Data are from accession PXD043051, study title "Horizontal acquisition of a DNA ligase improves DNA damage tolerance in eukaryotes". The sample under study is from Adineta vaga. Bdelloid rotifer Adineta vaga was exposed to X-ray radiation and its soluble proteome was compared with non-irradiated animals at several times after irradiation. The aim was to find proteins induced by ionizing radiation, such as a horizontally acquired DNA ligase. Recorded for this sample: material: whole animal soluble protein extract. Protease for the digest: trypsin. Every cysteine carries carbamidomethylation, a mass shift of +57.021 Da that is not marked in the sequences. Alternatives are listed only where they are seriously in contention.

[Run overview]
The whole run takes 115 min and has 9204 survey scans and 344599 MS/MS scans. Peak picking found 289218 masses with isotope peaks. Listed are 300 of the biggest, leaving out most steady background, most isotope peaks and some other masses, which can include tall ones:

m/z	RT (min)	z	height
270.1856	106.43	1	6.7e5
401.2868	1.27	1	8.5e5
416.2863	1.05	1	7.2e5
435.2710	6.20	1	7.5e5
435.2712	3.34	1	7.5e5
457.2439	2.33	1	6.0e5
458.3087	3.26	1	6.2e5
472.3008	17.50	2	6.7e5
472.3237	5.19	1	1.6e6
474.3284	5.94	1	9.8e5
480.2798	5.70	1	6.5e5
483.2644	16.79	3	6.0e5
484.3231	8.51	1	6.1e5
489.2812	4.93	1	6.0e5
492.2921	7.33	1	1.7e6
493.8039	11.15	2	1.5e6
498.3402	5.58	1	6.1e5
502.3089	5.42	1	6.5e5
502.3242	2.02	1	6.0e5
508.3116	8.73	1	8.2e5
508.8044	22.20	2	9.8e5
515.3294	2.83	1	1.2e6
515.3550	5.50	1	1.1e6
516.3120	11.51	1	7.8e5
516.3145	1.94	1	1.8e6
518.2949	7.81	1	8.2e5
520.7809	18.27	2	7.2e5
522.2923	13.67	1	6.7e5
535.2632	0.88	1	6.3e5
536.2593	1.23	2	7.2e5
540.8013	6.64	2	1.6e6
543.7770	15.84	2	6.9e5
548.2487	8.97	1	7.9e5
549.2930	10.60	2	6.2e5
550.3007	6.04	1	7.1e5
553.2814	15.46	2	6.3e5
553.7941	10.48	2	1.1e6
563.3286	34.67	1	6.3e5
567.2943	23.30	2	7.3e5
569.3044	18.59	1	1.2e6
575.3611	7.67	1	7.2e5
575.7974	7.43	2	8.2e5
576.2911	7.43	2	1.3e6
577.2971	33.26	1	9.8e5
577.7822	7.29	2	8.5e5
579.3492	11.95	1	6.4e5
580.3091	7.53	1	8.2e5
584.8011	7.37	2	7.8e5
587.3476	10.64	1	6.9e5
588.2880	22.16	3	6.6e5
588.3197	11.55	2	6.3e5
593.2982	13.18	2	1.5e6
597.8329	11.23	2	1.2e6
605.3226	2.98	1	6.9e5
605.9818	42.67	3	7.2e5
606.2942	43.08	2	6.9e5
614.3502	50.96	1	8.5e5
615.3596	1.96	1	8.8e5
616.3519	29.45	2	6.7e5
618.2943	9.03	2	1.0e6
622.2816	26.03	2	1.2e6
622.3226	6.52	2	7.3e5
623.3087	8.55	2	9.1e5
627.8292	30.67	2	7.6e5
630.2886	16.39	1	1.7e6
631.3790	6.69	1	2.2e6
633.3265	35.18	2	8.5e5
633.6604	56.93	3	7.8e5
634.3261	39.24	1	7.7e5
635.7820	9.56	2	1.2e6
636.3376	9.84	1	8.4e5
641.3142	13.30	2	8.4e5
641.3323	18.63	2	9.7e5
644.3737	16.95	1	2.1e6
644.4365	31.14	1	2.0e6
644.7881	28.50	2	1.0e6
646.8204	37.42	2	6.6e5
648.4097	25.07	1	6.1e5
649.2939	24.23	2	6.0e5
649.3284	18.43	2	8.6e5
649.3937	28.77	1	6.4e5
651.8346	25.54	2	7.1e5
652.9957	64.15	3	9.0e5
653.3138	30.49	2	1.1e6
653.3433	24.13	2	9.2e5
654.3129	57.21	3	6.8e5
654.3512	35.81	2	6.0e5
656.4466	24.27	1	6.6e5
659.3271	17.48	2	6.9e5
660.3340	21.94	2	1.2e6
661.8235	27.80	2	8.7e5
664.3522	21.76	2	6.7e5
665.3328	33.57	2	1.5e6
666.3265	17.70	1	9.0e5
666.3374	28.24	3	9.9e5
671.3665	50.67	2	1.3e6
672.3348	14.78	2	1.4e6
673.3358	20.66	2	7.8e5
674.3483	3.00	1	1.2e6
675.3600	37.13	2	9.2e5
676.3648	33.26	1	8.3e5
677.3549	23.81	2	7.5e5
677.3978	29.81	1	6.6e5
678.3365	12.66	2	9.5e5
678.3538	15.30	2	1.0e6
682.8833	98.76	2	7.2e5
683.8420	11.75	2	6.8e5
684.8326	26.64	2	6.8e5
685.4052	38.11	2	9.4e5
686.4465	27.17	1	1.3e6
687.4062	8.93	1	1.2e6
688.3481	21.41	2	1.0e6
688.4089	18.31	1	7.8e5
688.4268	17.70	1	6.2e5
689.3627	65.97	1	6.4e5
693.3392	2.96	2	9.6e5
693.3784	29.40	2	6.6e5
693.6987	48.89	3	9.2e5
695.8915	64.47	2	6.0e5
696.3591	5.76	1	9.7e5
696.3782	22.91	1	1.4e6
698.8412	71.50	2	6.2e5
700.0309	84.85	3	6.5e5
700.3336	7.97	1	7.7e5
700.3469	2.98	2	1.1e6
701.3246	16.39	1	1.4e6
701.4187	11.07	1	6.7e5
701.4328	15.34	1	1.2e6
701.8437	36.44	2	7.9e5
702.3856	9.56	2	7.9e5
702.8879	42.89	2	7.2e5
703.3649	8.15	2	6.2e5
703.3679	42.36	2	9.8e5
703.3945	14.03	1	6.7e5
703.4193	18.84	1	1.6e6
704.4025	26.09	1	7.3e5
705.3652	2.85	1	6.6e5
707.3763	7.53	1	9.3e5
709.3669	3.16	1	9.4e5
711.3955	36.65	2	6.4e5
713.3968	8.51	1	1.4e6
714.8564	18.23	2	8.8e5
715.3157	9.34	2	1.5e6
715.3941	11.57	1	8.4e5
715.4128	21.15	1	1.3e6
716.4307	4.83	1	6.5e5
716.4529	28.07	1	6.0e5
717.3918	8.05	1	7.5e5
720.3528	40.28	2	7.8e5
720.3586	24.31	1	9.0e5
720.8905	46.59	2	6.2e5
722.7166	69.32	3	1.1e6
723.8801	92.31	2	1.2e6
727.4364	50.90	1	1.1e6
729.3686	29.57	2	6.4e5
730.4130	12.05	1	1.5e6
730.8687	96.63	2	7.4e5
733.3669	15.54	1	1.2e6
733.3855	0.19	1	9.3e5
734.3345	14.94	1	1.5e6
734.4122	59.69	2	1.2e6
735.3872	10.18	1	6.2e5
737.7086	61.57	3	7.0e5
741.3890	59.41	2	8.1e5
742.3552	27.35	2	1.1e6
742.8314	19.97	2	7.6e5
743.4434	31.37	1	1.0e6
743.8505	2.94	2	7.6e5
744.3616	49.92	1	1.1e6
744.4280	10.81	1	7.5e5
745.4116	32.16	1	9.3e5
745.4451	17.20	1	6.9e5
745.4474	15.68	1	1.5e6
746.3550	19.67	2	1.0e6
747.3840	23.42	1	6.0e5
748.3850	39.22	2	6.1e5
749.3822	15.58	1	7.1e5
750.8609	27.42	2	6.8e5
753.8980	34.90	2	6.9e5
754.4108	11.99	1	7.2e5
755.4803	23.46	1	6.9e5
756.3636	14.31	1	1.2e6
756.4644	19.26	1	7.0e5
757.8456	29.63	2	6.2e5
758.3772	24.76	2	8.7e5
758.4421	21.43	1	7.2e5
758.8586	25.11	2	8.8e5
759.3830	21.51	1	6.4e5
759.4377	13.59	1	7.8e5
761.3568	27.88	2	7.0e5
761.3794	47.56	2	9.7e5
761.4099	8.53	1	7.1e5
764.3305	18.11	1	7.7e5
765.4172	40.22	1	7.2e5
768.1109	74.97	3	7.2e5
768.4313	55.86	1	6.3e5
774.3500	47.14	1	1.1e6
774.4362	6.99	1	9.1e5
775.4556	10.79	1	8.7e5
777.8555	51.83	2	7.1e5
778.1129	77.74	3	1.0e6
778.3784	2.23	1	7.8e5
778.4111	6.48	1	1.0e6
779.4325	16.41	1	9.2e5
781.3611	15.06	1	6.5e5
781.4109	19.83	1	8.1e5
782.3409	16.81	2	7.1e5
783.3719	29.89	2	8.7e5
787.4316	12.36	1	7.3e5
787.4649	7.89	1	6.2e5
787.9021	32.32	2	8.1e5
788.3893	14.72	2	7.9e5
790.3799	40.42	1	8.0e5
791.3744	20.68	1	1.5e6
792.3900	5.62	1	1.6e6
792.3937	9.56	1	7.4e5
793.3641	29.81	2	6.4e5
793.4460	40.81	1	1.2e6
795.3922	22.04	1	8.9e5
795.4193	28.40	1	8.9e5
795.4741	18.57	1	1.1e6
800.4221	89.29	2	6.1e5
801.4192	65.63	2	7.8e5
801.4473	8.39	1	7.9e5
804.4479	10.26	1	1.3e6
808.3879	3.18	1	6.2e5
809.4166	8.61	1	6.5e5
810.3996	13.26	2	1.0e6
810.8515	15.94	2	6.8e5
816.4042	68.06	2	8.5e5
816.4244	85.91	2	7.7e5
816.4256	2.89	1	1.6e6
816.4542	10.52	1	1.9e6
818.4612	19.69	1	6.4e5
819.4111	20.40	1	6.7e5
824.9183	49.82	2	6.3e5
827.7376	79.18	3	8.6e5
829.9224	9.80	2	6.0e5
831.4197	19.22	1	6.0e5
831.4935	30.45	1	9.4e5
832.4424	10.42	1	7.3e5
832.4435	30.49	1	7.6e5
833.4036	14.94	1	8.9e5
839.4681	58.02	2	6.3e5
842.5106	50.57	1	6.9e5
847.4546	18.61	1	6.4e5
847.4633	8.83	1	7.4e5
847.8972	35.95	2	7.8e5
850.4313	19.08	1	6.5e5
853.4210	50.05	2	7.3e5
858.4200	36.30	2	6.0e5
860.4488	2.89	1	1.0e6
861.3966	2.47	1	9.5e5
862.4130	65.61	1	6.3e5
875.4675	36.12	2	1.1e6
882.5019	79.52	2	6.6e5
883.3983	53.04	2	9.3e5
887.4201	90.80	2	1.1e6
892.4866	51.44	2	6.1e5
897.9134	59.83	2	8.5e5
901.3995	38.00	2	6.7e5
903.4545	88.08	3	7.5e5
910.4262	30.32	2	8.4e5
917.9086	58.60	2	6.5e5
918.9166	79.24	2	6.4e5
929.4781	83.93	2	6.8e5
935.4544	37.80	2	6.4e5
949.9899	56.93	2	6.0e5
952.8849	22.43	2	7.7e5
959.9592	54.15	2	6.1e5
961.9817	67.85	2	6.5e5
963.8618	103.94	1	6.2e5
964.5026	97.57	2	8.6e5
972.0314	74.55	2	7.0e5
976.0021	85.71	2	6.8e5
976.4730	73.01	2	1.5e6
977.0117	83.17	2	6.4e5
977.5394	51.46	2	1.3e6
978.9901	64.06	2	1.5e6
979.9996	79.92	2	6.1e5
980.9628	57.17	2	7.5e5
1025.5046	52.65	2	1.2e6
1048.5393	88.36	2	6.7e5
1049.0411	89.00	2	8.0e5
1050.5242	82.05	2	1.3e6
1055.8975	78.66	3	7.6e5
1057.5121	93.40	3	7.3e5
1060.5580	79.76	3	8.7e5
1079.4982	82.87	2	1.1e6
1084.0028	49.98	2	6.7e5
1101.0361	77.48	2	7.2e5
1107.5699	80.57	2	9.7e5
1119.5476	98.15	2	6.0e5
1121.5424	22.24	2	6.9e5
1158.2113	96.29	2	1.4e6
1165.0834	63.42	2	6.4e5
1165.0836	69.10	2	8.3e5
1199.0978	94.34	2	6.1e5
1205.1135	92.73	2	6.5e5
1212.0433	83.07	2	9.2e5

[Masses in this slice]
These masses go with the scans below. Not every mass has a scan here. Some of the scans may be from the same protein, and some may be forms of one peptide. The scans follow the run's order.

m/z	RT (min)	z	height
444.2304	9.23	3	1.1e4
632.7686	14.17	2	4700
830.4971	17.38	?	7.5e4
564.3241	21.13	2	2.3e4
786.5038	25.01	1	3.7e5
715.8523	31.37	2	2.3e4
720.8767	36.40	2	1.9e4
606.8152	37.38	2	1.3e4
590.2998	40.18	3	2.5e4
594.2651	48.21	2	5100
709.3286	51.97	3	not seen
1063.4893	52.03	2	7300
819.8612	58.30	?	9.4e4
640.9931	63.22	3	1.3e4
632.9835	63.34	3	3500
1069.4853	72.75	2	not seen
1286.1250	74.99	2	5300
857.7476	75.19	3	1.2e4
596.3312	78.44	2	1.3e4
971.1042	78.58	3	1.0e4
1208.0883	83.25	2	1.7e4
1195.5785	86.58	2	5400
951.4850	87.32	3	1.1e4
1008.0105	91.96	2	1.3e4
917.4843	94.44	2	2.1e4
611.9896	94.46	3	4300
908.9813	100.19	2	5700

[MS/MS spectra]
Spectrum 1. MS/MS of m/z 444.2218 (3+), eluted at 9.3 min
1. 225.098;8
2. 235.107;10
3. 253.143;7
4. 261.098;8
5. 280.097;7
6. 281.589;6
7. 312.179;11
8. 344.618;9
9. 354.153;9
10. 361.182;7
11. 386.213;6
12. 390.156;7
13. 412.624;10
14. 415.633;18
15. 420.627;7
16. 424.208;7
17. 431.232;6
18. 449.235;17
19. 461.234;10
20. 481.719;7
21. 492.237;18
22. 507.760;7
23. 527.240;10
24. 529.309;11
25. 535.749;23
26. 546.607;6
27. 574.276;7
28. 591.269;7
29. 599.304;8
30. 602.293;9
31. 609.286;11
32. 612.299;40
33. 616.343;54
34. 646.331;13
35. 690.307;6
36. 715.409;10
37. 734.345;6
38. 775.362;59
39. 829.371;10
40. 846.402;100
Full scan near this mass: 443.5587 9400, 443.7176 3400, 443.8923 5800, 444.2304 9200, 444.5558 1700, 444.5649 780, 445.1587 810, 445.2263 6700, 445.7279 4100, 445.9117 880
Top candidate: IFSHAYYHHR
Reliability: near certain, 99%
Alternatives: nothing close
Protein: Cytokinin riboside 5'-monophosphate phosphoribohydrolase (EDS130_LOCUS38560, A0A815NQ80, Adineta ricciae)
Peak assignments:
internal SH: 225.10
internal FS: 235.11
y2: 312.18
y3: 449.24
y7^2+: 492.24
y8-17^2+: 527.24
y8^2+: 535.75
y9^2+: 609.29
y4: 612.30
y5: 775.36
y6-17: 829.37
y6: 846.40

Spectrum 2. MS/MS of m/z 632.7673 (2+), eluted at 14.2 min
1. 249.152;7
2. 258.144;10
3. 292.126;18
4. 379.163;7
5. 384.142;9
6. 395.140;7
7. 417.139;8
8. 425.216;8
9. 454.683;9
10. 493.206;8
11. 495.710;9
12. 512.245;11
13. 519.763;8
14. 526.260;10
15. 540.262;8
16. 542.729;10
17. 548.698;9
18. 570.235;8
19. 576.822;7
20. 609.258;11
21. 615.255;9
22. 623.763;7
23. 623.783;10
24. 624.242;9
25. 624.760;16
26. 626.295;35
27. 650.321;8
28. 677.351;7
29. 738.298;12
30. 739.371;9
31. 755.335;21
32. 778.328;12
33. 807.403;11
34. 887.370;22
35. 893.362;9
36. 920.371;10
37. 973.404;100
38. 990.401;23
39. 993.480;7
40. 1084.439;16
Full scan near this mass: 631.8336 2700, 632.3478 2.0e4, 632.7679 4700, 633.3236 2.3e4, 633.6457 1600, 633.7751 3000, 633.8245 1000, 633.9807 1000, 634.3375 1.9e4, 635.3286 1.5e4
Top candidate: YQSMENSSYR
Reliability: very likely, 95%
Alternatives: nothing close
Protein: Protease Do-like PDZ domain-containing protein (IZO911_LOCUS32614, A0A815BU08, Adineta steineri)
Peak assignments:
b2: 292.13
b3: 379.16
y3: 425.22
y4: 512.25
y9-17^2+: 542.73
y5-17: 609.26
precursor-18^2+: 623.76
precursor-17^2+: 624.24
y5: 626.30
y6-17: 738.30
y6: 755.34
y8: 973.40
y9-17: 1084.44

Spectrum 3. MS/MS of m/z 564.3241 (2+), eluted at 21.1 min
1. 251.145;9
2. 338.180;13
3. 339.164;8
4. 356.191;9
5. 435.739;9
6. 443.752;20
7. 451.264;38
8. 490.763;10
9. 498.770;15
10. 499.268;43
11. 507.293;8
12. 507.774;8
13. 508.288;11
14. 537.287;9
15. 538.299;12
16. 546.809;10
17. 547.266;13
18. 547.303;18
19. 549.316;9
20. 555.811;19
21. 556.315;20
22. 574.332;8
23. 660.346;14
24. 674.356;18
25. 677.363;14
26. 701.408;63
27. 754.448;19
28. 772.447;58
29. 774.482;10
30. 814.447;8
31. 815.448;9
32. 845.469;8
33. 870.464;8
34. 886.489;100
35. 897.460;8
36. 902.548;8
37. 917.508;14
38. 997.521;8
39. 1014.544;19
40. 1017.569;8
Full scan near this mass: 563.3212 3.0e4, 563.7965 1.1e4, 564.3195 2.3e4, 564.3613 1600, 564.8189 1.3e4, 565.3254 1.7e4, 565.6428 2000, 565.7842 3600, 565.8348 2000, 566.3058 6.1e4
Top candidate: LQNAHLLYR
Reliability: near certain, 99%
Alternatives: nothing close
Protein: Serine aminopeptidase S33 domain-containing protein (EDS130_LOCUS16874, A0A814JLF1, Adineta ricciae)
Peak assignments:
y2: 338.18
b3-17: 339.16
b3: 356.19
y7^2+: 443.75
y3: 451.26
y8-17^2+: 499.27
y8^2+: 507.77
b5-17: 547.27
precursor-17^2+: 555.81
precursor-17^2+ M+1: 556.32
b6-17: 660.35
b6: 677.36
y5: 701.41
y6: 772.45
y7: 886.49
y8-17: 997.52
y8: 1014.54

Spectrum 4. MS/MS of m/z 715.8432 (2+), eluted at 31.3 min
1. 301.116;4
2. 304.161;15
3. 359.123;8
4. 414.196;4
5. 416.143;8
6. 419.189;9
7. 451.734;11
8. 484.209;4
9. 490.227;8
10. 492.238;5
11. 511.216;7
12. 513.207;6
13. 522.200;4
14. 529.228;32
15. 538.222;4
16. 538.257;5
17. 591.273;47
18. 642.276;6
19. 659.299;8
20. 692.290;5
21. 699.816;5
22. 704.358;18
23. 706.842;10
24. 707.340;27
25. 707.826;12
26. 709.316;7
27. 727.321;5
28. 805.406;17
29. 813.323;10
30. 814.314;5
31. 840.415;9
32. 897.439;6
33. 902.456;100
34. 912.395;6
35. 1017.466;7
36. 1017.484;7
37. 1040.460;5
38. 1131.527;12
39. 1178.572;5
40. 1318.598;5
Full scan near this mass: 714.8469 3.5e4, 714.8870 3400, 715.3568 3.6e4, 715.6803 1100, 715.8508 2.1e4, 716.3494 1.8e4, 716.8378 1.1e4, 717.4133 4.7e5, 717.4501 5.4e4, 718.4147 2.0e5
Top candidate: LGENDPTLTADER
Reliability: near certain, 99%
Alternatives: nothing close
Protein: Nucleolar protein 14 (EDS130_LOCUS21647, A0A814RDB9, Adineta ricciae)
Peak assignments:
internal GEN: 301.12
y2: 304.16
internal END: 359.12
b4: 414.20
internal GEND: 416.14
y3: 419.19
y8^2+: 451.73
y4: 490.23
b5-18: 511.22
b5: 529.23
y5: 591.27
y12^2+: 659.30
y6: 704.36
precursor-18^2+: 706.84
b7-18: 709.32
b7: 727.32
y7: 805.41
b8: 840.42
y8: 902.46
y9: 1017.48
y10: 1131.53

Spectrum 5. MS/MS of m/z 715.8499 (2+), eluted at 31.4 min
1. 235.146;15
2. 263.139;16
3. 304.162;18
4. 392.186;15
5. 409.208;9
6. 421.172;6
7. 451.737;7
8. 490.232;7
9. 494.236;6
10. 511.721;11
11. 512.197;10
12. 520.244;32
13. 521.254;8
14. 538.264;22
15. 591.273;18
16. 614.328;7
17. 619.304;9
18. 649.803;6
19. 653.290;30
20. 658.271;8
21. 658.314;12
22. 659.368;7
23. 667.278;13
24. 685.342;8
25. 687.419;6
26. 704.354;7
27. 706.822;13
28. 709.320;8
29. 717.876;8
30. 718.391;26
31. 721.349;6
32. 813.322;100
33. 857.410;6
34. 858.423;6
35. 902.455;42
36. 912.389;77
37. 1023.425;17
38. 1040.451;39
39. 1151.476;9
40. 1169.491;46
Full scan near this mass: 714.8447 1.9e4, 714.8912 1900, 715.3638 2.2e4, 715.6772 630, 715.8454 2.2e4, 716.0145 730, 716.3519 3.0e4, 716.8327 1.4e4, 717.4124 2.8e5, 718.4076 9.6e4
The same precursor as scan 4 and at about the same time. Shared peaks include that scan's y2, y4, y5, y6, y8 and y8^2+.
Top candidate: LGENDPTLTADER
Reliability: very likely, 90%
Alternatives: nothing close
Protein: Nucleolar protein 14 (EDS130_LOCUS21647, A0A814RDB9, Adineta ricciae)
Peak assignments:
y2: 304.16
y8^2+: 451.74
y4: 490.23
b5-17: 512.20
y5: 591.27
y6: 704.35
b7-18: 709.32
y8: 902.46

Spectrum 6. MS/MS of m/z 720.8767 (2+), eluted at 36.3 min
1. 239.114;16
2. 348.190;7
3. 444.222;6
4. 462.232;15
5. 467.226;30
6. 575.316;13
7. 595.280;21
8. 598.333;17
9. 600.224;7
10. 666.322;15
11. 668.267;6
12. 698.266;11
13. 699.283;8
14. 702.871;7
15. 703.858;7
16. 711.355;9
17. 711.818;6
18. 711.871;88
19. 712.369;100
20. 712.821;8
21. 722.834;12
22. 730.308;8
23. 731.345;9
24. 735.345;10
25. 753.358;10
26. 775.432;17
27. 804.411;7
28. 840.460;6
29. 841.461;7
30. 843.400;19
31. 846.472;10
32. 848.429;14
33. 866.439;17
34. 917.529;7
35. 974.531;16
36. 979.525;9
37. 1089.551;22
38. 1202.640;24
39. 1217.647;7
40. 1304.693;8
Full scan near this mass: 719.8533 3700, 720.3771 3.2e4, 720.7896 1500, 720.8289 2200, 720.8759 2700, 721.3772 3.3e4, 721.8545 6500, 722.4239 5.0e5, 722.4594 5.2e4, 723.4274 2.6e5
Top candidate: HTLDGAASLLNSNK
Reliability: toss-up, 50%
Alternatives: HTLDGAASLINSNK - toss-up, 50%
Protein: Cytokinin riboside 5'-monophosphate phosphoribohydrolase (EDS130_LOCUS38560, A0A815NQ80, Adineta ricciae)
Peak assignments (best match):
b2: 239.11
y3: 348.19
y4-18: 444.22
y4: 462.23
b4: 467.23
y5: 575.32
b6: 595.28
b7: 666.32
precursor-18^2+: 711.87
precursor-17^2+: 712.37
b8-18: 735.35
b8: 753.36
y7: 775.43
y8: 846.47
b9-18: 848.43
b9: 866.44
y10: 974.53
b10: 979.53
y11: 1089.55
y12: 1202.64

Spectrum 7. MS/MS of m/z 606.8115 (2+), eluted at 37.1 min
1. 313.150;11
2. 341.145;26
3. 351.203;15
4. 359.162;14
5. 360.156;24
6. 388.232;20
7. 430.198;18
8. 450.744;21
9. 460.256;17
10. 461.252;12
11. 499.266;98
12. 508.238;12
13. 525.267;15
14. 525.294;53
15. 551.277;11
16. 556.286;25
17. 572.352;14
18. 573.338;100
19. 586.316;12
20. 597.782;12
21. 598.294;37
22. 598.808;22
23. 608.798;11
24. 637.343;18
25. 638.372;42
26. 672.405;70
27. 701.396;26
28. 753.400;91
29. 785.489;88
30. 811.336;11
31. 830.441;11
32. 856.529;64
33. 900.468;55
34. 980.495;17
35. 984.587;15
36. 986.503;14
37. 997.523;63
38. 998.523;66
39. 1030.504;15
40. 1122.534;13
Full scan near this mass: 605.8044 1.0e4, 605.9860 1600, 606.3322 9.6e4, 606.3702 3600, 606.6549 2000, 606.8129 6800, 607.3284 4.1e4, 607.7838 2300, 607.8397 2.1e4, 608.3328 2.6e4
Top candidate: TNPFDLHVNR
Reliability: near certain, 99%
Alternatives: nothing close
Protein: Nucleolar protein 14 (EDS130_LOCUS21647, A0A814RDB9, Adineta ricciae)
Peak assignments:
b3: 313.15
internal PFD: 360.16
y3: 388.23
y7^2+: 450.74
y8^2+: 499.27
y4: 525.29
y9^2+: 556.29
precursor-17^2+: 598.29
y5: 638.37
y6: 753.40
y7: 900.47
y8-17: 980.50
y8: 997.52
y8 M+1: 998.52

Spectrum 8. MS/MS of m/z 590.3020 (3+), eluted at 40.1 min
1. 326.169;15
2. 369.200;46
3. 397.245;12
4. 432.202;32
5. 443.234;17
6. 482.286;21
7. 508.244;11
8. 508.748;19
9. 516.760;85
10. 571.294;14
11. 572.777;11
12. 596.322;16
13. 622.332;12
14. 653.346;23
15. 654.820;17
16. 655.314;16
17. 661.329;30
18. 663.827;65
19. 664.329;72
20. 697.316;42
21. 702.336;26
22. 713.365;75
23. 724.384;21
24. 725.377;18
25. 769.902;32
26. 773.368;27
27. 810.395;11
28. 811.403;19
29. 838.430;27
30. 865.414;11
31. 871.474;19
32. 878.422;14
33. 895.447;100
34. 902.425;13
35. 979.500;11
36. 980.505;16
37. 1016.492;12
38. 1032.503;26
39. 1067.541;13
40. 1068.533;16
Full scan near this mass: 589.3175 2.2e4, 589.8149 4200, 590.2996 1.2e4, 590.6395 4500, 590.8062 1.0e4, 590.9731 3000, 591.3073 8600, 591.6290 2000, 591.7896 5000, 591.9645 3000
Top candidate: ETLVFFHGNAGNIGHR
Reliability: near certain, 99%
Alternatives: nothing close
Protein: Serine aminopeptidase S33 domain-containing protein (EDS130_LOCUS16874, A0A814JLF1, Adineta ricciae)
Peak assignments:
b3-18: 326.17
y3: 369.20
internal FFH: 432.20
y4: 482.29
y10-17^2+: 508.24
y10^2+: 516.76
y5: 596.32
y6: 653.35
y12-17^2+: 655.31
y12^2+: 663.83
y12^2+ M+1: 664.33
y13^2+: 713.37
y7: 724.38
y14^2+: 769.90
y8: 838.43
y9-17: 878.42
y9: 895.45
y10: 1032.50

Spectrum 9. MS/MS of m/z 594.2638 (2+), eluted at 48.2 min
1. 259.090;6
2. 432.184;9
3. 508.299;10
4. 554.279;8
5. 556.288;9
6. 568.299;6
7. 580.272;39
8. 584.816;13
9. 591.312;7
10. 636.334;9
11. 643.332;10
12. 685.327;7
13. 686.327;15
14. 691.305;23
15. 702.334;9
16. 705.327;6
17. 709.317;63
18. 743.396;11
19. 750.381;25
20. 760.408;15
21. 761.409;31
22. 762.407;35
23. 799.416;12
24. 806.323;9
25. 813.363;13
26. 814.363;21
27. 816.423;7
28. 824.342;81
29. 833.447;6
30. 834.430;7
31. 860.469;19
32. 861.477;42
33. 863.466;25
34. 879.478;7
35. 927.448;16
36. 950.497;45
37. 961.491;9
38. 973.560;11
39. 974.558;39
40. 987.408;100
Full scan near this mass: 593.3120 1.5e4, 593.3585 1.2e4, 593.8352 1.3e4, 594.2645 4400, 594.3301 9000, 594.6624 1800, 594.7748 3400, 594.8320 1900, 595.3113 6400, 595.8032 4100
Top candidate: SLYDEFEER
Reliability: very likely, 90%
Alternatives: nothing close
Protein: a variant or close relative of Cytokinin riboside 5'-monophosphate phosphoribohydrolase (EDS130_LOCUS38560, A0A815NQ80, Adineta ricciae)
Peak assignments:
y4: 580.27
y5-18: 691.31
y5: 709.32
y6-18: 806.32
y6: 824.34
y7: 987.41

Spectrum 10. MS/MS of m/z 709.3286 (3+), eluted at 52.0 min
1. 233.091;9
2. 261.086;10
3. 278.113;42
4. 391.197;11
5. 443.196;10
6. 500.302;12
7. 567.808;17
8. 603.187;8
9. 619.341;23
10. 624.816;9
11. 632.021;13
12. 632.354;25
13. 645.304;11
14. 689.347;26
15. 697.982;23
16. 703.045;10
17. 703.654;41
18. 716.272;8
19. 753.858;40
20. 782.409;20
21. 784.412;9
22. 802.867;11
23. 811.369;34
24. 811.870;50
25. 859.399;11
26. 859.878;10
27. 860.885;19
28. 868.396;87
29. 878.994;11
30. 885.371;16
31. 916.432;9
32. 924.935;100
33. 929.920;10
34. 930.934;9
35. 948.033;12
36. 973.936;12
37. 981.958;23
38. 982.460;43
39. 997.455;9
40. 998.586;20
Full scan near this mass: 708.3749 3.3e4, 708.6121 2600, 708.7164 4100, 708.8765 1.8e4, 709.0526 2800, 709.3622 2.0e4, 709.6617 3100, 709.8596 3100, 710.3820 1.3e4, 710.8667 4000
Top candidate: YNLNDEEDLTHYGQSLSK
Reliability: near certain, 99%
Alternatives: nothing close
Protein: Nucleolar protein 14 (EDS130_LOCUS21647, A0A814RDB9, Adineta ricciae)
Peak assignments:
b2-17: 261.09
b2: 278.11
b3: 391.20
y6: 619.34
y11^2+: 624.82
y12^2+: 689.35
precursor-17^3+: 703.65
y13^2+: 753.86
y7: 782.41
y14-17^2+: 802.87
y14^2+: 811.37
y14^2+ M+1: 811.87
y15-18^2+: 859.40
y15-17^2+: 859.88
y15^2+: 868.40
y16-17^2+: 916.43
y16^2+: 924.94
y17^2+: 981.96
y17^2+ M+1: 982.46

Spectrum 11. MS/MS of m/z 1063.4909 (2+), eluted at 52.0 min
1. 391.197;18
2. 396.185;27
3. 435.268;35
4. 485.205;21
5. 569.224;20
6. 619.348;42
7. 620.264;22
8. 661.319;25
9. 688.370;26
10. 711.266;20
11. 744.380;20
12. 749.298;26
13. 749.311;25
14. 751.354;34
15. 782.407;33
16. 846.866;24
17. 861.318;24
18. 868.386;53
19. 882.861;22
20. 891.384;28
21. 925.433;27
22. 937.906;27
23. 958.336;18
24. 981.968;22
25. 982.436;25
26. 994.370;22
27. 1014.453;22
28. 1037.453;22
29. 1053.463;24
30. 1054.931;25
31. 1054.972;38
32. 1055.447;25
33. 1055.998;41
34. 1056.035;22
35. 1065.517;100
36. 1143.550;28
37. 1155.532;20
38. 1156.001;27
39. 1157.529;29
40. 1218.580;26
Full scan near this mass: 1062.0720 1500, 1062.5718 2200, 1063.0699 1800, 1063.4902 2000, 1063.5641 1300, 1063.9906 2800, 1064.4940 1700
Same neutral mass as scan 10, at another charge and at about the same time. The peaks in common include scan 10's b3, y6, y7, y15^2+ and y17^2+.
Top candidate: YNLNDEEDLTHYGQSLSK
Reliability: very likely, 90%
Alternatives: nothing close
Protein: Nucleolar protein 14 (EDS130_LOCUS21647, A0A814RDB9, Adineta ricciae)
Peak assignments:
b3: 391.20
y6: 619.35
b5: 620.26
b6: 749.31
y7: 782.41
b14^2+: 846.87
b7-17: 861.32
y15^2+: 868.39
b16-18^2+: 937.91
y17^2+: 981.97
precursor-17^2+: 1054.97

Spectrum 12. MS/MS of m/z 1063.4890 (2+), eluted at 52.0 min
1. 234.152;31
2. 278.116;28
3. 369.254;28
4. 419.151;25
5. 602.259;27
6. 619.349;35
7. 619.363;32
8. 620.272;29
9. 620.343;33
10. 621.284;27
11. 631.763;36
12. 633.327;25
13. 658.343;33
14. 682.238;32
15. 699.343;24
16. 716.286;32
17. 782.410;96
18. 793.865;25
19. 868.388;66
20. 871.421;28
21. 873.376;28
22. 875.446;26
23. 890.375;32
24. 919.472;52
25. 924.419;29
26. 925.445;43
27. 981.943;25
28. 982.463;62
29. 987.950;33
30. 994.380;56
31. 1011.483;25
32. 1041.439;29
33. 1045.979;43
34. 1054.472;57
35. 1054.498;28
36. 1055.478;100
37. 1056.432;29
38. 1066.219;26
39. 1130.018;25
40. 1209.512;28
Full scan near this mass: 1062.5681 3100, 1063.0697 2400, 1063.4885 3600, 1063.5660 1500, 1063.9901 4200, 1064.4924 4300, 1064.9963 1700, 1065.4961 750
Same neutral mass as scan 10, in a different charge state and at about the same time. The peaks in common include scan 10's b2, y6, y7, y15^2+ and y17^2+.
Top candidate: YNLNDEEDLTHYGQSLSK
Reliability: very likely, 90%
Alternatives: nothing close
Protein: Nucleolar protein 14 (EDS130_LOCUS21647, A0A814RDB9, Adineta ricciae)
Peak assignments:
b2: 278.12
b5-18: 602.26
y6: 619.35
b5: 620.27
y7: 782.41
y15^2+: 868.39
b15^2+: 890.38
y8: 919.47
y17^2+: 981.94
precursor-18^2+: 1054.47

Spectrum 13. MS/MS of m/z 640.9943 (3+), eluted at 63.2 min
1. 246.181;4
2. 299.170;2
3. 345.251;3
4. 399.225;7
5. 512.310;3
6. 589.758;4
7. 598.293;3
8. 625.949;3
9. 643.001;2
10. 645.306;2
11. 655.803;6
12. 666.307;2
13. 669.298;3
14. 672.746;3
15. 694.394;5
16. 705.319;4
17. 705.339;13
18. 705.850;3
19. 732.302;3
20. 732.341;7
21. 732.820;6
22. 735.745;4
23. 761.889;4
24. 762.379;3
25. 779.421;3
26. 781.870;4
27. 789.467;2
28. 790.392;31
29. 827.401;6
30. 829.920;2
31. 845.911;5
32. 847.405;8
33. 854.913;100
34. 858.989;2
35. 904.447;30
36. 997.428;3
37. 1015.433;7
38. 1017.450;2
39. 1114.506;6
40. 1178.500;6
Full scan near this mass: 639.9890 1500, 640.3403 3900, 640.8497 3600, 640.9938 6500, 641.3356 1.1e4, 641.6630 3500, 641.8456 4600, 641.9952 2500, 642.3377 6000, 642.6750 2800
Top candidate: unidentified

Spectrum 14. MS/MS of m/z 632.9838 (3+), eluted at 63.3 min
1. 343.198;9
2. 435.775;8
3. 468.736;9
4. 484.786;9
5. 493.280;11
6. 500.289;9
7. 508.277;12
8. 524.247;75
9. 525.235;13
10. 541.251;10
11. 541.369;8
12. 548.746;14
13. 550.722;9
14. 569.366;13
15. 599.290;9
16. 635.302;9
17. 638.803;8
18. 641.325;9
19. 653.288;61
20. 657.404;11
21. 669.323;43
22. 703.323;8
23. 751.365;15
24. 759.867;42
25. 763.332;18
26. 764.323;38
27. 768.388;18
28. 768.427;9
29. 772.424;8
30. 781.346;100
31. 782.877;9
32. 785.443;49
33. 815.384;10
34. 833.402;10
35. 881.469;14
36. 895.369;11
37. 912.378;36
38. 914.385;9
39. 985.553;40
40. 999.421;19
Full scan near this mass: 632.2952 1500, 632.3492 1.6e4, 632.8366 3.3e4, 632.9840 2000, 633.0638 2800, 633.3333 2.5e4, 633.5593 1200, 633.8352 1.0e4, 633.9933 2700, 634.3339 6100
Top candidate: VKDILSELSMQEGEYR
Reliability: near certain, 99%
Alternatives: nothing close
Protein: Nucleolar protein 14 (EDS130_LOCUS21647, A0A814RDB9, Adineta ricciae)
Peak assignments:
b3: 343.20
b9^2+: 493.28
y4: 524.25
a5: 541.37
b5: 569.37
y5: 653.29
y6-18: 763.33
y6-17: 764.32
y6: 781.35
b7: 785.44
y7-17: 895.37
y7: 912.38
b9: 985.55
y8: 999.42

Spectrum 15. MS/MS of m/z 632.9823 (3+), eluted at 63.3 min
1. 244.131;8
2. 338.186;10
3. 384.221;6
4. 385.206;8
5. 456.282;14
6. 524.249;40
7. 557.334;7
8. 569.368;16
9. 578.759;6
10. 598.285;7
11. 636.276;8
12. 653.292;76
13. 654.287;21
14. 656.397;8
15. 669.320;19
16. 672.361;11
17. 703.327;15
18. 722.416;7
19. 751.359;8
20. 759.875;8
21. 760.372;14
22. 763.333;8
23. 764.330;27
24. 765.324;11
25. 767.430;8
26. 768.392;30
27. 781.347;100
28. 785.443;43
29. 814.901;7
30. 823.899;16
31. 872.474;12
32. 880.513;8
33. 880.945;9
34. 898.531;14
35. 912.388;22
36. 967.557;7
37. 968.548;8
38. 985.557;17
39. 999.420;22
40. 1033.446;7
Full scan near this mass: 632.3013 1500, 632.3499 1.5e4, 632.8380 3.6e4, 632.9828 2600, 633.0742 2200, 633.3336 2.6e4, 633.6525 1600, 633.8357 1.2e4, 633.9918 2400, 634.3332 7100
The same precursor as scan 14 and at about the same time. Recurring here: scan 14's b5, b7, b9, y4, y5, y6, y7 and y8.
Top candidate: VKDILSELSMQEGEYR
Reliability: near certain, 99%
Alternatives: nothing close
Protein: Nucleolar protein 14 (EDS130_LOCUS21647, A0A814RDB9, Adineta ricciae)
Peak assignments:
internal KD: 244.13
y2: 338.19
b7-18^2+: 384.22
b4: 456.28
y4: 524.25
b5: 569.37
y5: 653.29
b6: 656.40
y6-18: 763.33
y6-17: 764.33
b7-18: 767.43
y6: 781.35
b7: 785.44
b8-18: 880.51
b8: 898.53
y7: 912.39
b9-18: 967.56
b9-17: 968.55
b9: 985.56
y8: 999.42

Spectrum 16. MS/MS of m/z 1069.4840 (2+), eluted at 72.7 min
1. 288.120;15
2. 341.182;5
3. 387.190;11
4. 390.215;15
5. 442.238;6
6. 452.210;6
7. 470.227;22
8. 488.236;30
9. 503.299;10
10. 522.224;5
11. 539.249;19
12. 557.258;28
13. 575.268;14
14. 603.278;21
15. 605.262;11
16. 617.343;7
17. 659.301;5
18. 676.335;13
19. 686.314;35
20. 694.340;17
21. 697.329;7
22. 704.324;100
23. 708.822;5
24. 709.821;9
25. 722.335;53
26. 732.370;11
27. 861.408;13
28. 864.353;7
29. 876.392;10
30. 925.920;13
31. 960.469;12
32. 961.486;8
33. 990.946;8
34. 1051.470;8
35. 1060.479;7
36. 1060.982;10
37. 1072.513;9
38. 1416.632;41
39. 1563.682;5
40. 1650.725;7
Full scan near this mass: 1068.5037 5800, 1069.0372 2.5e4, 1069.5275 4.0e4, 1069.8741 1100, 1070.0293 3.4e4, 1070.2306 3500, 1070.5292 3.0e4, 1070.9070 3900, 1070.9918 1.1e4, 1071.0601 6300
Top candidate: unassigned

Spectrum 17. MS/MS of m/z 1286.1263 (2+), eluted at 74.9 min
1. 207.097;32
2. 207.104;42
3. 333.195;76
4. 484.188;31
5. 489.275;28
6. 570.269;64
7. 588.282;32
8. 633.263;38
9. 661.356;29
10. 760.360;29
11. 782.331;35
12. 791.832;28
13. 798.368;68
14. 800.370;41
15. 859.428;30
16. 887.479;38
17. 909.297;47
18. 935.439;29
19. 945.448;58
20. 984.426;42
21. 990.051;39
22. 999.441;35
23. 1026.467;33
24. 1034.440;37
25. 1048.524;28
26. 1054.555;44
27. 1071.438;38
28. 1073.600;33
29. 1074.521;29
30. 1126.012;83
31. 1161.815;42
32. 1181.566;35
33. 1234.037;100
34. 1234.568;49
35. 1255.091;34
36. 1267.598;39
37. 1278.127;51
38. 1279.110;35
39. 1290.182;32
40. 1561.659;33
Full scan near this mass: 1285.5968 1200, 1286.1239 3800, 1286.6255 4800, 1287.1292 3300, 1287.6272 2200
Top candidate: RNPSDIDFILQAPDQQDEGVWK
Reliability: toss-up, 60%
Alternatives: nothing close
Protein: Cytokinin riboside 5'-monophosphate phosphoribohydrolase (EDS130_LOCUS38560, A0A815NQ80, Adineta ricciae), if the peptide is right
Peak assignments:
y2: 333.20
y4: 489.28
b5: 570.27
b7: 798.37
b8: 945.45

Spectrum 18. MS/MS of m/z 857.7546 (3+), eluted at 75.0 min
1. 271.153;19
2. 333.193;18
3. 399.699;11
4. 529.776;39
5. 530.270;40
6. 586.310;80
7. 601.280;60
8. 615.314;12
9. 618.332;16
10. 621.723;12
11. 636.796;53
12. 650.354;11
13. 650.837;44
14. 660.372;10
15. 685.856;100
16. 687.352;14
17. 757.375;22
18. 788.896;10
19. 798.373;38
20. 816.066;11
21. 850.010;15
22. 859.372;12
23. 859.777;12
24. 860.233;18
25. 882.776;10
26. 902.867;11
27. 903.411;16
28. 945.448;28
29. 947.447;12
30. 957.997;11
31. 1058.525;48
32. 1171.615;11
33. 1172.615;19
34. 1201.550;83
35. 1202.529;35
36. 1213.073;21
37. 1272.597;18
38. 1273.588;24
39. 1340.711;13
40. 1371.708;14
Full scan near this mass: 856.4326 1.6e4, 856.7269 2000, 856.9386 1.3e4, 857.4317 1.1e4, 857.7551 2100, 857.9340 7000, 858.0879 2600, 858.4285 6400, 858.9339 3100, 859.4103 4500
Top candidate: RNPSDIDFILQAPDQQDEGVWK
Reliability: very likely, 90%
Alternatives: nothing close
Protein: Cytokinin riboside 5'-monophosphate phosphoribohydrolase (EDS130_LOCUS38560, A0A815NQ80, Adineta ricciae)
Peak assignments:
b2: 271.15
y2: 333.19
b9^2+: 529.78
b10^2+: 586.31
y10^2+: 601.28
y5: 618.33
y11^2+: 636.80
b12^2+: 685.86
y13^2+: 757.38
b7: 798.37
b8: 945.45
b9: 1058.53
b10: 1171.62
y10: 1201.55
b21^2+: 1213.07
y11: 1272.60

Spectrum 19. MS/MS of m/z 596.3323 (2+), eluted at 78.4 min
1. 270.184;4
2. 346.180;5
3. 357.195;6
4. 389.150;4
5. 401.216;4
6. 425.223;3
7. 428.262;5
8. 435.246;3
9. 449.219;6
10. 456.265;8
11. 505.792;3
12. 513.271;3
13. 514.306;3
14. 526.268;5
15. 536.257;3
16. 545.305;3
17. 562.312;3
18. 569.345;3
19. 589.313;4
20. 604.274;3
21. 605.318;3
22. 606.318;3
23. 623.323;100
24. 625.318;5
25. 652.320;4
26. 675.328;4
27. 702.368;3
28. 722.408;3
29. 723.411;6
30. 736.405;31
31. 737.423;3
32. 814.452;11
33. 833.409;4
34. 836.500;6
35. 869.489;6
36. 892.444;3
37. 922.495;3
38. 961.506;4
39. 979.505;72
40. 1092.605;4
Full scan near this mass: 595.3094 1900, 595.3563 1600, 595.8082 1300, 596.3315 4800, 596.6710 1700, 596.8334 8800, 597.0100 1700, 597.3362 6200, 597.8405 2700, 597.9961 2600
Top candidate: VIGWIPTFMK
Reliability: near certain, 99%
Alternatives: nothing close
Protein: Cytokinin riboside 5'-monophosphate phosphoribohydrolase (EDS130_LOCUS38560, A0A815NQ80, Adineta ricciae)
Peak assignments:
b3: 270.18
internal PTF: 346.18
internal IGW: 357.20
y3: 425.22
b4: 456.27
y4: 526.27
b5: 569.35
y5-18: 605.32
y5: 623.32
y6: 736.41
y7: 922.50
y8-18: 961.51
y8: 979.51
y9: 1092.61

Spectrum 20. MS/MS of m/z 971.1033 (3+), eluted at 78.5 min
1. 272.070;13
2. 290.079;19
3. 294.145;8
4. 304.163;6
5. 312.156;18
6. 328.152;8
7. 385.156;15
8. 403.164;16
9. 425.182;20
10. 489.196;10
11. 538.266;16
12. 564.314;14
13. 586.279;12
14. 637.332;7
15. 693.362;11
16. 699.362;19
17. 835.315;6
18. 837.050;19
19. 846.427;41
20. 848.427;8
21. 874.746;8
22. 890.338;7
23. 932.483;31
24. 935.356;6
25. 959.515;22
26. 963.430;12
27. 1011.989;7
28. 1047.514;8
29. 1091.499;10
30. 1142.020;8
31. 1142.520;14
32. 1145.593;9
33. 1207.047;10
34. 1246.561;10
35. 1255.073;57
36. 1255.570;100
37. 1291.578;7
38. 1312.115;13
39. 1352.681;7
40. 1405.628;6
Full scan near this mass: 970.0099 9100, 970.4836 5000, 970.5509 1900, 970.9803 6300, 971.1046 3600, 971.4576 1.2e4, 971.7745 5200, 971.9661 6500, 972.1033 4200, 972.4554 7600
Top candidate: ECLPETCSQMTATEQWIFLCAAHK
Reliability: very likely, 90%
Alternatives: nothing close
Protein: Cytokinin riboside 5'-monophosphate phosphoribohydrolase (EDS130_LOCUS38560, A0A815NQ80, Adineta ricciae)
Peak assignments:
b2-18: 272.07
b2: 290.08
internal PET: 328.15
b3-18: 385.16
b3: 403.16
y5: 586.28
y10^2+: 637.33
y6: 699.36
y21^3+: 837.05
y7: 846.43
y22^3+: 874.75
b7: 890.34
y8: 959.52
y18^2+: 1091.50
y19^2+: 1142.02
y19^2+ M+1: 1142.52
y9: 1145.59
y21-17^2+: 1246.56
y21^2+: 1255.07
y21^2+ M+1: 1255.57

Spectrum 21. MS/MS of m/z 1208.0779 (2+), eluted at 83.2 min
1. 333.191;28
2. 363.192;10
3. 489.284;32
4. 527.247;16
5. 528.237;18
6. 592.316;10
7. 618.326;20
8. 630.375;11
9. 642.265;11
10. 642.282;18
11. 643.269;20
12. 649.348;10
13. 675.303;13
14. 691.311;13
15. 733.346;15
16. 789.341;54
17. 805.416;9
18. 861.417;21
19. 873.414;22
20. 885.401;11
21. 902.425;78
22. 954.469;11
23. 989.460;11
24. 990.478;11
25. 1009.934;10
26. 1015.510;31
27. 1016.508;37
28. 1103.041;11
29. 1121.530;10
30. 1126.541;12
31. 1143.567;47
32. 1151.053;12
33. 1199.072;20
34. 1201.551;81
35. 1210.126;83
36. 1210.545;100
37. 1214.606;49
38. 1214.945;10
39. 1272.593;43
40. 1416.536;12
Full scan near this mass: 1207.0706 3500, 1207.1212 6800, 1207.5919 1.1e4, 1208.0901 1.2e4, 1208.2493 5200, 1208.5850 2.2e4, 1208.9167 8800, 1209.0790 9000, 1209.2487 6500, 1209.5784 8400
Relative to scan 18, this peptide measures about 156.10 Da lighter. Shared peaks include that scan's y2, y5, y10 and y11. Shifted by that mass: scan 18's b7 to 642.27 (b6 here), b8 to 789.34 (b7 here), b9 to 902.43 (b8 here), b10 to 1015.51 (b9 here).
Top candidate: NPSDIDFILQAPDQQDEGVWK
Reliability: near certain, 99%
Alternatives: nothing close
Protein: Cytokinin riboside 5'-monophosphate phosphoribohydrolase (EDS130_LOCUS38560, A0A815NQ80, Adineta ricciae)
Peak assignments:
y2: 333.19
y4: 489.28
b5: 527.25
y5: 618.33
b6: 642.27
internal PSDIDF: 675.30
y6: 733.35
b7: 789.34
y7: 861.42
b8-17: 885.40
b8: 902.43
y8: 989.46
b9: 1015.51
b9 M+1: 1016.51
b10-17: 1126.54
b10: 1143.57
y20^2+: 1151.05
precursor-18^2+: 1199.07
y10: 1201.55
b11: 1214.61
y11: 1272.59

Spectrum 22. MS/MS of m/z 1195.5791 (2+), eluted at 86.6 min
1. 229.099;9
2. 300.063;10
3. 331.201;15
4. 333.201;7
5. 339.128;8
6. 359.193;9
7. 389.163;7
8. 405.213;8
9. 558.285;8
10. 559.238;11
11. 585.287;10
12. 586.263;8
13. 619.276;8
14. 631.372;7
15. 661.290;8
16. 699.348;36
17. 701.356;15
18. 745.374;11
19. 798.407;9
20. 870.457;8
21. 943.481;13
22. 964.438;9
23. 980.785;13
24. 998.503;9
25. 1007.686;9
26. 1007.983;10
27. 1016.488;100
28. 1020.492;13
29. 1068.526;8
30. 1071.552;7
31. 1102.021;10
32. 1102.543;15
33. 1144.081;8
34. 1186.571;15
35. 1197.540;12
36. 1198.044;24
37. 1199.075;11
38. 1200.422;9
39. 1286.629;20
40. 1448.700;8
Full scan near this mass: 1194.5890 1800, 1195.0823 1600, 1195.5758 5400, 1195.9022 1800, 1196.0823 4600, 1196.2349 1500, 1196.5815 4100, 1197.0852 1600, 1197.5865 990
Top candidate: no peptide assigned

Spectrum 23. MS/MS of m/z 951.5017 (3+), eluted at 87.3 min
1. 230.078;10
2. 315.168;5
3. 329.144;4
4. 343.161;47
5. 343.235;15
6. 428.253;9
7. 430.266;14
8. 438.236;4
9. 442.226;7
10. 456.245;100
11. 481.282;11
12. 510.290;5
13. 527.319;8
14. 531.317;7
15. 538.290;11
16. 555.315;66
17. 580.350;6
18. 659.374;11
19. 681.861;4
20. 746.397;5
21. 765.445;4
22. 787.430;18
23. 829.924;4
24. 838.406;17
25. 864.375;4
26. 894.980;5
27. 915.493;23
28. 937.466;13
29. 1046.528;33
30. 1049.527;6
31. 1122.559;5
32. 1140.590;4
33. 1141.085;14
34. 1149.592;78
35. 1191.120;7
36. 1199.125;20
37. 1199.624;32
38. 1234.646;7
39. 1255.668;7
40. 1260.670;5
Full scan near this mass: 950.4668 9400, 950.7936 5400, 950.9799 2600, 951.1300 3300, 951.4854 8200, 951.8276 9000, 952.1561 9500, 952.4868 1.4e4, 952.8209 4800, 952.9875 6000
Top candidate: DNLIVPINGVNQDVTTIMQQQTSPVK
Reliability: near certain, 99%
Alternatives: nothing close
Protein: Cytokinin riboside 5'-monophosphate phosphoribohydrolase (EDS130_LOCUS38560, A0A815NQ80, Adineta ricciae)
Peak assignments:
b2: 230.08
a3: 315.17
b3: 343.16
y3: 343.24
a4: 428.25
y4: 430.27
b4-18: 438.24
b4: 456.25
a5: 527.32
y5: 531.32
b5-17: 538.29
b5: 555.32
y6: 659.37
b7: 765.45
y7: 787.43
y8: 915.49
y9: 1046.53
y21-18^2+: 1140.59
y21-17^2+: 1141.09
y21^2+: 1149.59
y22^2+: 1199.13
y22^2+ M+1: 1199.62
y23^2+: 1255.67
y11: 1260.67

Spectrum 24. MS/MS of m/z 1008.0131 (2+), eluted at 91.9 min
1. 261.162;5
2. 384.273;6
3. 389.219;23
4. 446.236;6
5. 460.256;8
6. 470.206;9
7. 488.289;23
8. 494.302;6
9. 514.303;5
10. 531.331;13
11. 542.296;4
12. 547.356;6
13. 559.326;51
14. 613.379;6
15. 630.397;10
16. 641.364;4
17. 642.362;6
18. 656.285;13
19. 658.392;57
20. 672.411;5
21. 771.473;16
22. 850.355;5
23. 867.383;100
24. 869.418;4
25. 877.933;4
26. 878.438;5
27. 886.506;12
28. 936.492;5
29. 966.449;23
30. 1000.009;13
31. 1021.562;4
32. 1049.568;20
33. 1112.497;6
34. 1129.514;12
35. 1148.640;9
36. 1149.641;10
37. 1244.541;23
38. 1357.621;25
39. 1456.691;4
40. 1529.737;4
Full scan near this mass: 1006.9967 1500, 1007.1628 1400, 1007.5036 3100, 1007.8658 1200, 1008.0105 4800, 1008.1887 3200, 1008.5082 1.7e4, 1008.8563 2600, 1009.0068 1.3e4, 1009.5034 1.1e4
Top candidate: LFQVAVLDYVPNWCYK
Reliability: near certain, 99%
Alternatives: nothing close
Protein: Serine aminopeptidase S33 domain-containing protein (EDS130_LOCUS16874, A0A814JLF1, Adineta ricciae)
Peak assignments:
b2: 261.16
b3: 389.22
y3: 470.21
b4: 488.29
a5: 531.33
b5-17: 542.30
b5: 559.33
a6: 630.40
b6-17: 641.36
y4: 656.29
b6: 658.39
b7: 771.47
y6-17: 850.36
y6: 867.38
y14-17^2+: 869.42
y14^2+: 877.93
y14^2+ M+1: 878.44
b8: 886.51
y7: 966.45
b9: 1049.57
y8-17: 1112.50
y8: 1129.51
b10: 1148.64
b10 M+1: 1149.64
y9: 1244.54
y10: 1357.62
y11: 1456.69

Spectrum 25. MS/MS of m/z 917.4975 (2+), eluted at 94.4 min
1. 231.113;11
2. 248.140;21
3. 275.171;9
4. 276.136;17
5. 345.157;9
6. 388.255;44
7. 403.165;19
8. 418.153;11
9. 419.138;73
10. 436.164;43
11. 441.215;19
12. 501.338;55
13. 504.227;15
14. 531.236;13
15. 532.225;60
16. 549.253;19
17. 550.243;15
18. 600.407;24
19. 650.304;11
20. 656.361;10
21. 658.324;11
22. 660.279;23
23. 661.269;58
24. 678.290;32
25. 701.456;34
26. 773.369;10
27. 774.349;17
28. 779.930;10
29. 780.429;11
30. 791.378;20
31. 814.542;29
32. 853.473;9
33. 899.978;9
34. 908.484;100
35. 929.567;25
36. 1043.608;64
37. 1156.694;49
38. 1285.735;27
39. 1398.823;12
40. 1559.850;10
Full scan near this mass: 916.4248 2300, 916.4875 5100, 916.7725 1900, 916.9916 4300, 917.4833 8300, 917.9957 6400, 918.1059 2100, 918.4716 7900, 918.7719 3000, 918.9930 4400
Top candidate: QFCLELNDLTVLLQK
Reliability: near certain, 99%
Alternatives: nothing close
Protein: Cytokinin riboside 5'-monophosphate phosphoribohydrolase (EDS130_LOCUS38560, A0A815NQ80, Adineta ricciae)
Peak assignments:
a2: 248.14
y2: 275.17
b2: 276.14
y3: 388.26
internal CLE: 403.17
b3-18: 418.15
b3-17: 419.14
b3: 436.16
y4: 501.34
b4-18: 531.24
b4-17: 532.23
b4: 549.25
y5: 600.41
b5-18: 660.28
b5-17: 661.27
b5: 678.29
y6: 701.46
b6-18: 773.37
b6-17: 774.35
y13^2+: 779.93
y13^2+ M+1: 780.43
b6: 791.38
y7: 814.54
y14^2+: 853.47
precursor-18^2+: 908.48
y8: 929.57
y9: 1043.61
y10: 1156.69
y11: 1285.74
y12: 1398.82

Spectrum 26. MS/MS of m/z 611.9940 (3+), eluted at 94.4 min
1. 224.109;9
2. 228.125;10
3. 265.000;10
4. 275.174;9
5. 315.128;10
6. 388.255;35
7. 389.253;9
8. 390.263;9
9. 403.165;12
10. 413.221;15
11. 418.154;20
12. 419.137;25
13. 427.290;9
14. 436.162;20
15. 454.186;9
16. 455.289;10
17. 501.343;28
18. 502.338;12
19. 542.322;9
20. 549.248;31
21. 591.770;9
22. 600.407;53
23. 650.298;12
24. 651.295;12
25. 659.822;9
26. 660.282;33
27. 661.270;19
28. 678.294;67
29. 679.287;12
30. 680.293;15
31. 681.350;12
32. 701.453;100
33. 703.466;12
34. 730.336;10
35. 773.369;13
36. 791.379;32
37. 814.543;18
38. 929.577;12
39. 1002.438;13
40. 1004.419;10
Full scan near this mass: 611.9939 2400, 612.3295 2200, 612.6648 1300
Same neutral mass as scan 25, at another charge and at about the same time. Shared peaks include that scan's b6, y2, y3, y4, y5, y6, y7 and y8.
Top candidate: QFCLELNDLTVLLQK
Reliability: near certain, 99%
Alternatives: nothing close
Protein: Cytokinin riboside 5'-monophosphate phosphoribohydrolase (EDS130_LOCUS38560, A0A815NQ80, Adineta ricciae)
Peak assignments:
y2: 275.17
y3: 388.26
internal CLE: 403.17
b3-18: 418.15
b3-17: 419.14
internal LTVL: 427.29
b3: 436.16
y4: 501.34
b4: 549.25
y5: 600.41
a5: 650.30
b5-18: 660.28
b5-17: 661.27
b5: 678.29
y6: 701.45
b6-18: 773.37
b6: 791.38
y7: 814.54
y8: 929.58
b8-18: 1002.44

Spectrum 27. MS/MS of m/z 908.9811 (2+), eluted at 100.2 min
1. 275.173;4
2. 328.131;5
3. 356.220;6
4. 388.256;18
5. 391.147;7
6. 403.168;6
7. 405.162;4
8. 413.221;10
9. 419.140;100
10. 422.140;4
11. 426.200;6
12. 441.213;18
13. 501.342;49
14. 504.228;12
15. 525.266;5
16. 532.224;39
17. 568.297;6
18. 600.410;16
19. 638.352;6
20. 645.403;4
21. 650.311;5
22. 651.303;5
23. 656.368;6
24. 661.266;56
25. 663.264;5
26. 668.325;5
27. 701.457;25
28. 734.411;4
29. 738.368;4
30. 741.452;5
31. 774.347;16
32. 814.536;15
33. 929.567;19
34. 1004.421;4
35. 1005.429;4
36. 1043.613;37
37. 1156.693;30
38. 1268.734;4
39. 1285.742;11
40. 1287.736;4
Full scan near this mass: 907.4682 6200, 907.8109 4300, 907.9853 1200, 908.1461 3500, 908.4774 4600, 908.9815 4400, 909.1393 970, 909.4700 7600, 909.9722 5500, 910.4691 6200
Compared with scan 26, the neutral mass is about 17.01 Da lighter. The peaks in common include that scan's y2, y3, y4, y5, y6, y7 and y8. Moved by the same mass: that scan's b3 to 419.14, b4 to 532.22, b5 to 661.27.
Top candidate: (pyro)-QFCLELNDLTVLLQK
Reliability: near certain, 99%
Alternatives: nothing close
Protein: Cytokinin riboside 5'-monophosphate phosphoribohydrolase (EDS130_LOCUS38560, A0A815NQ80, Adineta ricciae)
Peak assignments:
y2: 275.17
internal LEL: 356.22
y3: 388.26
a3: 391.15
internal CLE: 403.17
b3: 419.14
y4: 501.34
a4: 504.23
b4: 532.22
y5: 600.41
b5: 661.27
y6: 701.46
b6: 774.35
y7: 814.54
y8: 929.57
y9: 1043.61
y10: 1156.69
y11: 1285.74

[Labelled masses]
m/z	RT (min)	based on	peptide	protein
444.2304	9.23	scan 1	IFSHAYYHHR	Cytokinin riboside 5'-monophosphate phosphoribohydrolase (A0A815NQ80)
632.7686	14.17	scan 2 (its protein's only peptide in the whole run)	YQSMENSSYR	Protease Do-like PDZ domain-containing protein (A0A815BU08) (rests on one peptide)
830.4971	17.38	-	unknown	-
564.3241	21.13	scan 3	LQNAHLLYR	Serine aminopeptidase S33 domain-containing protein (A0A814JLF1)
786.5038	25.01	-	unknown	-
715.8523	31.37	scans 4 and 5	LGENDPTLTADER	Nucleolar protein 14 (A0A814RDB9)
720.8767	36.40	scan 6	HTLDGAASLLNSNK (I or L uncertain)	Cytokinin riboside 5'-monophosphate phosphoribohydrolase (A0A815NQ80)
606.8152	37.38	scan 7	TNPFDLHVNR	Nucleolar protein 14 (A0A814RDB9)
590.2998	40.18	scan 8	ETLVFFHGNAGNIGHR	Serine aminopeptidase S33 domain-containing protein (A0A814JLF1)
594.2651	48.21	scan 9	SLYDEFEER	a variant or close relative of Cytokinin riboside 5'-monophosphate phosphoribohydrolase (A0A815NQ80)
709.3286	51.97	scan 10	YNLNDEEDLTHYGQSLSK	Nucleolar protein 14 (A0A814RDB9)
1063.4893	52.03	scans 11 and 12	YNLNDEEDLTHYGQSLSK	Nucleolar protein 14 (A0A814RDB9)
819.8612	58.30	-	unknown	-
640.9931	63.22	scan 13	unknown	-
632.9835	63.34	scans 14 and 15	VKDILSELSMQEGEYR	Nucleolar protein 14 (A0A814RDB9)
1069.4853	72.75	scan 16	unknown	-
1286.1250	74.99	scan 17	RNPSDIDFILQAPDQQDEGVWK (uncertain)	Cytokinin riboside 5'-monophosphate phosphoribohydrolase (A0A815NQ80), if the peptide is right
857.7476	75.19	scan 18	RNPSDIDFILQAPDQQDEGVWK	Cytokinin riboside 5'-monophosphate phosphoribohydrolase (A0A815NQ80)
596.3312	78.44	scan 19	VIGWIPTFMK	Cytokinin riboside 5'-monophosphate phosphoribohydrolase (A0A815NQ80)
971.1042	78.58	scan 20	ECLPETCSQMTATEQWIFLCAAHK	Cytokinin riboside 5'-monophosphate phosphoribohydrolase (A0A815NQ80)
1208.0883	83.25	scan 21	NPSDIDFILQAPDQQDEGVWK	Cytokinin riboside 5'-monophosphate phosphoribohydrolase (A0A815NQ80)
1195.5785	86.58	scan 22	unknown	-
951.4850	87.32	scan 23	DNLIVPINGVNQDVTTIMQQQTSPVK	Cytokinin riboside 5'-monophosphate phosphoribohydrolase (A0A815NQ80)
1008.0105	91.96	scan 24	LFQVAVLDYVPNWCYK	Serine aminopeptidase S33 domain-containing protein (A0A814JLF1)
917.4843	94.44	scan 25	QFCLELNDLTVLLQK	Cytokinin riboside 5'-monophosphate phosphoribohydrolase (A0A815NQ80)
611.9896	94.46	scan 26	QFCLELNDLTVLLQK	Cytokinin riboside 5'-monophosphate phosphoribohydrolase (A0A815NQ80)
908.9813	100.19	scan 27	(pyro)-QFCLELNDLTVLLQK	Cytokinin riboside 5'-monophosphate phosphoribohydrolase (A0A815NQ80)

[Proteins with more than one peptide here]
- Scans 1, 6, 9, 18, 19, 20, 21, 23, 25, 26 and 27: 9 peptides of Cytokinin riboside 5'-monophosphate phosphoribohydrolase (EDS130_LOCUS38560, A0A815NQ80, Adineta ricciae) or of its close relatives. Scan 17 may belong here too.
- Scans 3, 8 and 24: 3 peptides of Serine aminopeptidase S33 domain-containing protein (EDS130_LOCUS16874, A0A814JLF1, Adineta ricciae). These scans cover residues 77-101 and 196-211 of its 297 residues.
- Scans 4, 5, 7, 10, 11, 12, 14 and 15: 4 peptides of Nucleolar protein 14 (EDS130_LOCUS21647, A0A814RDB9, Adineta ricciae). These scans cover residues 31-40, 91-103, 123-140 and 780-795 of its 801 residues.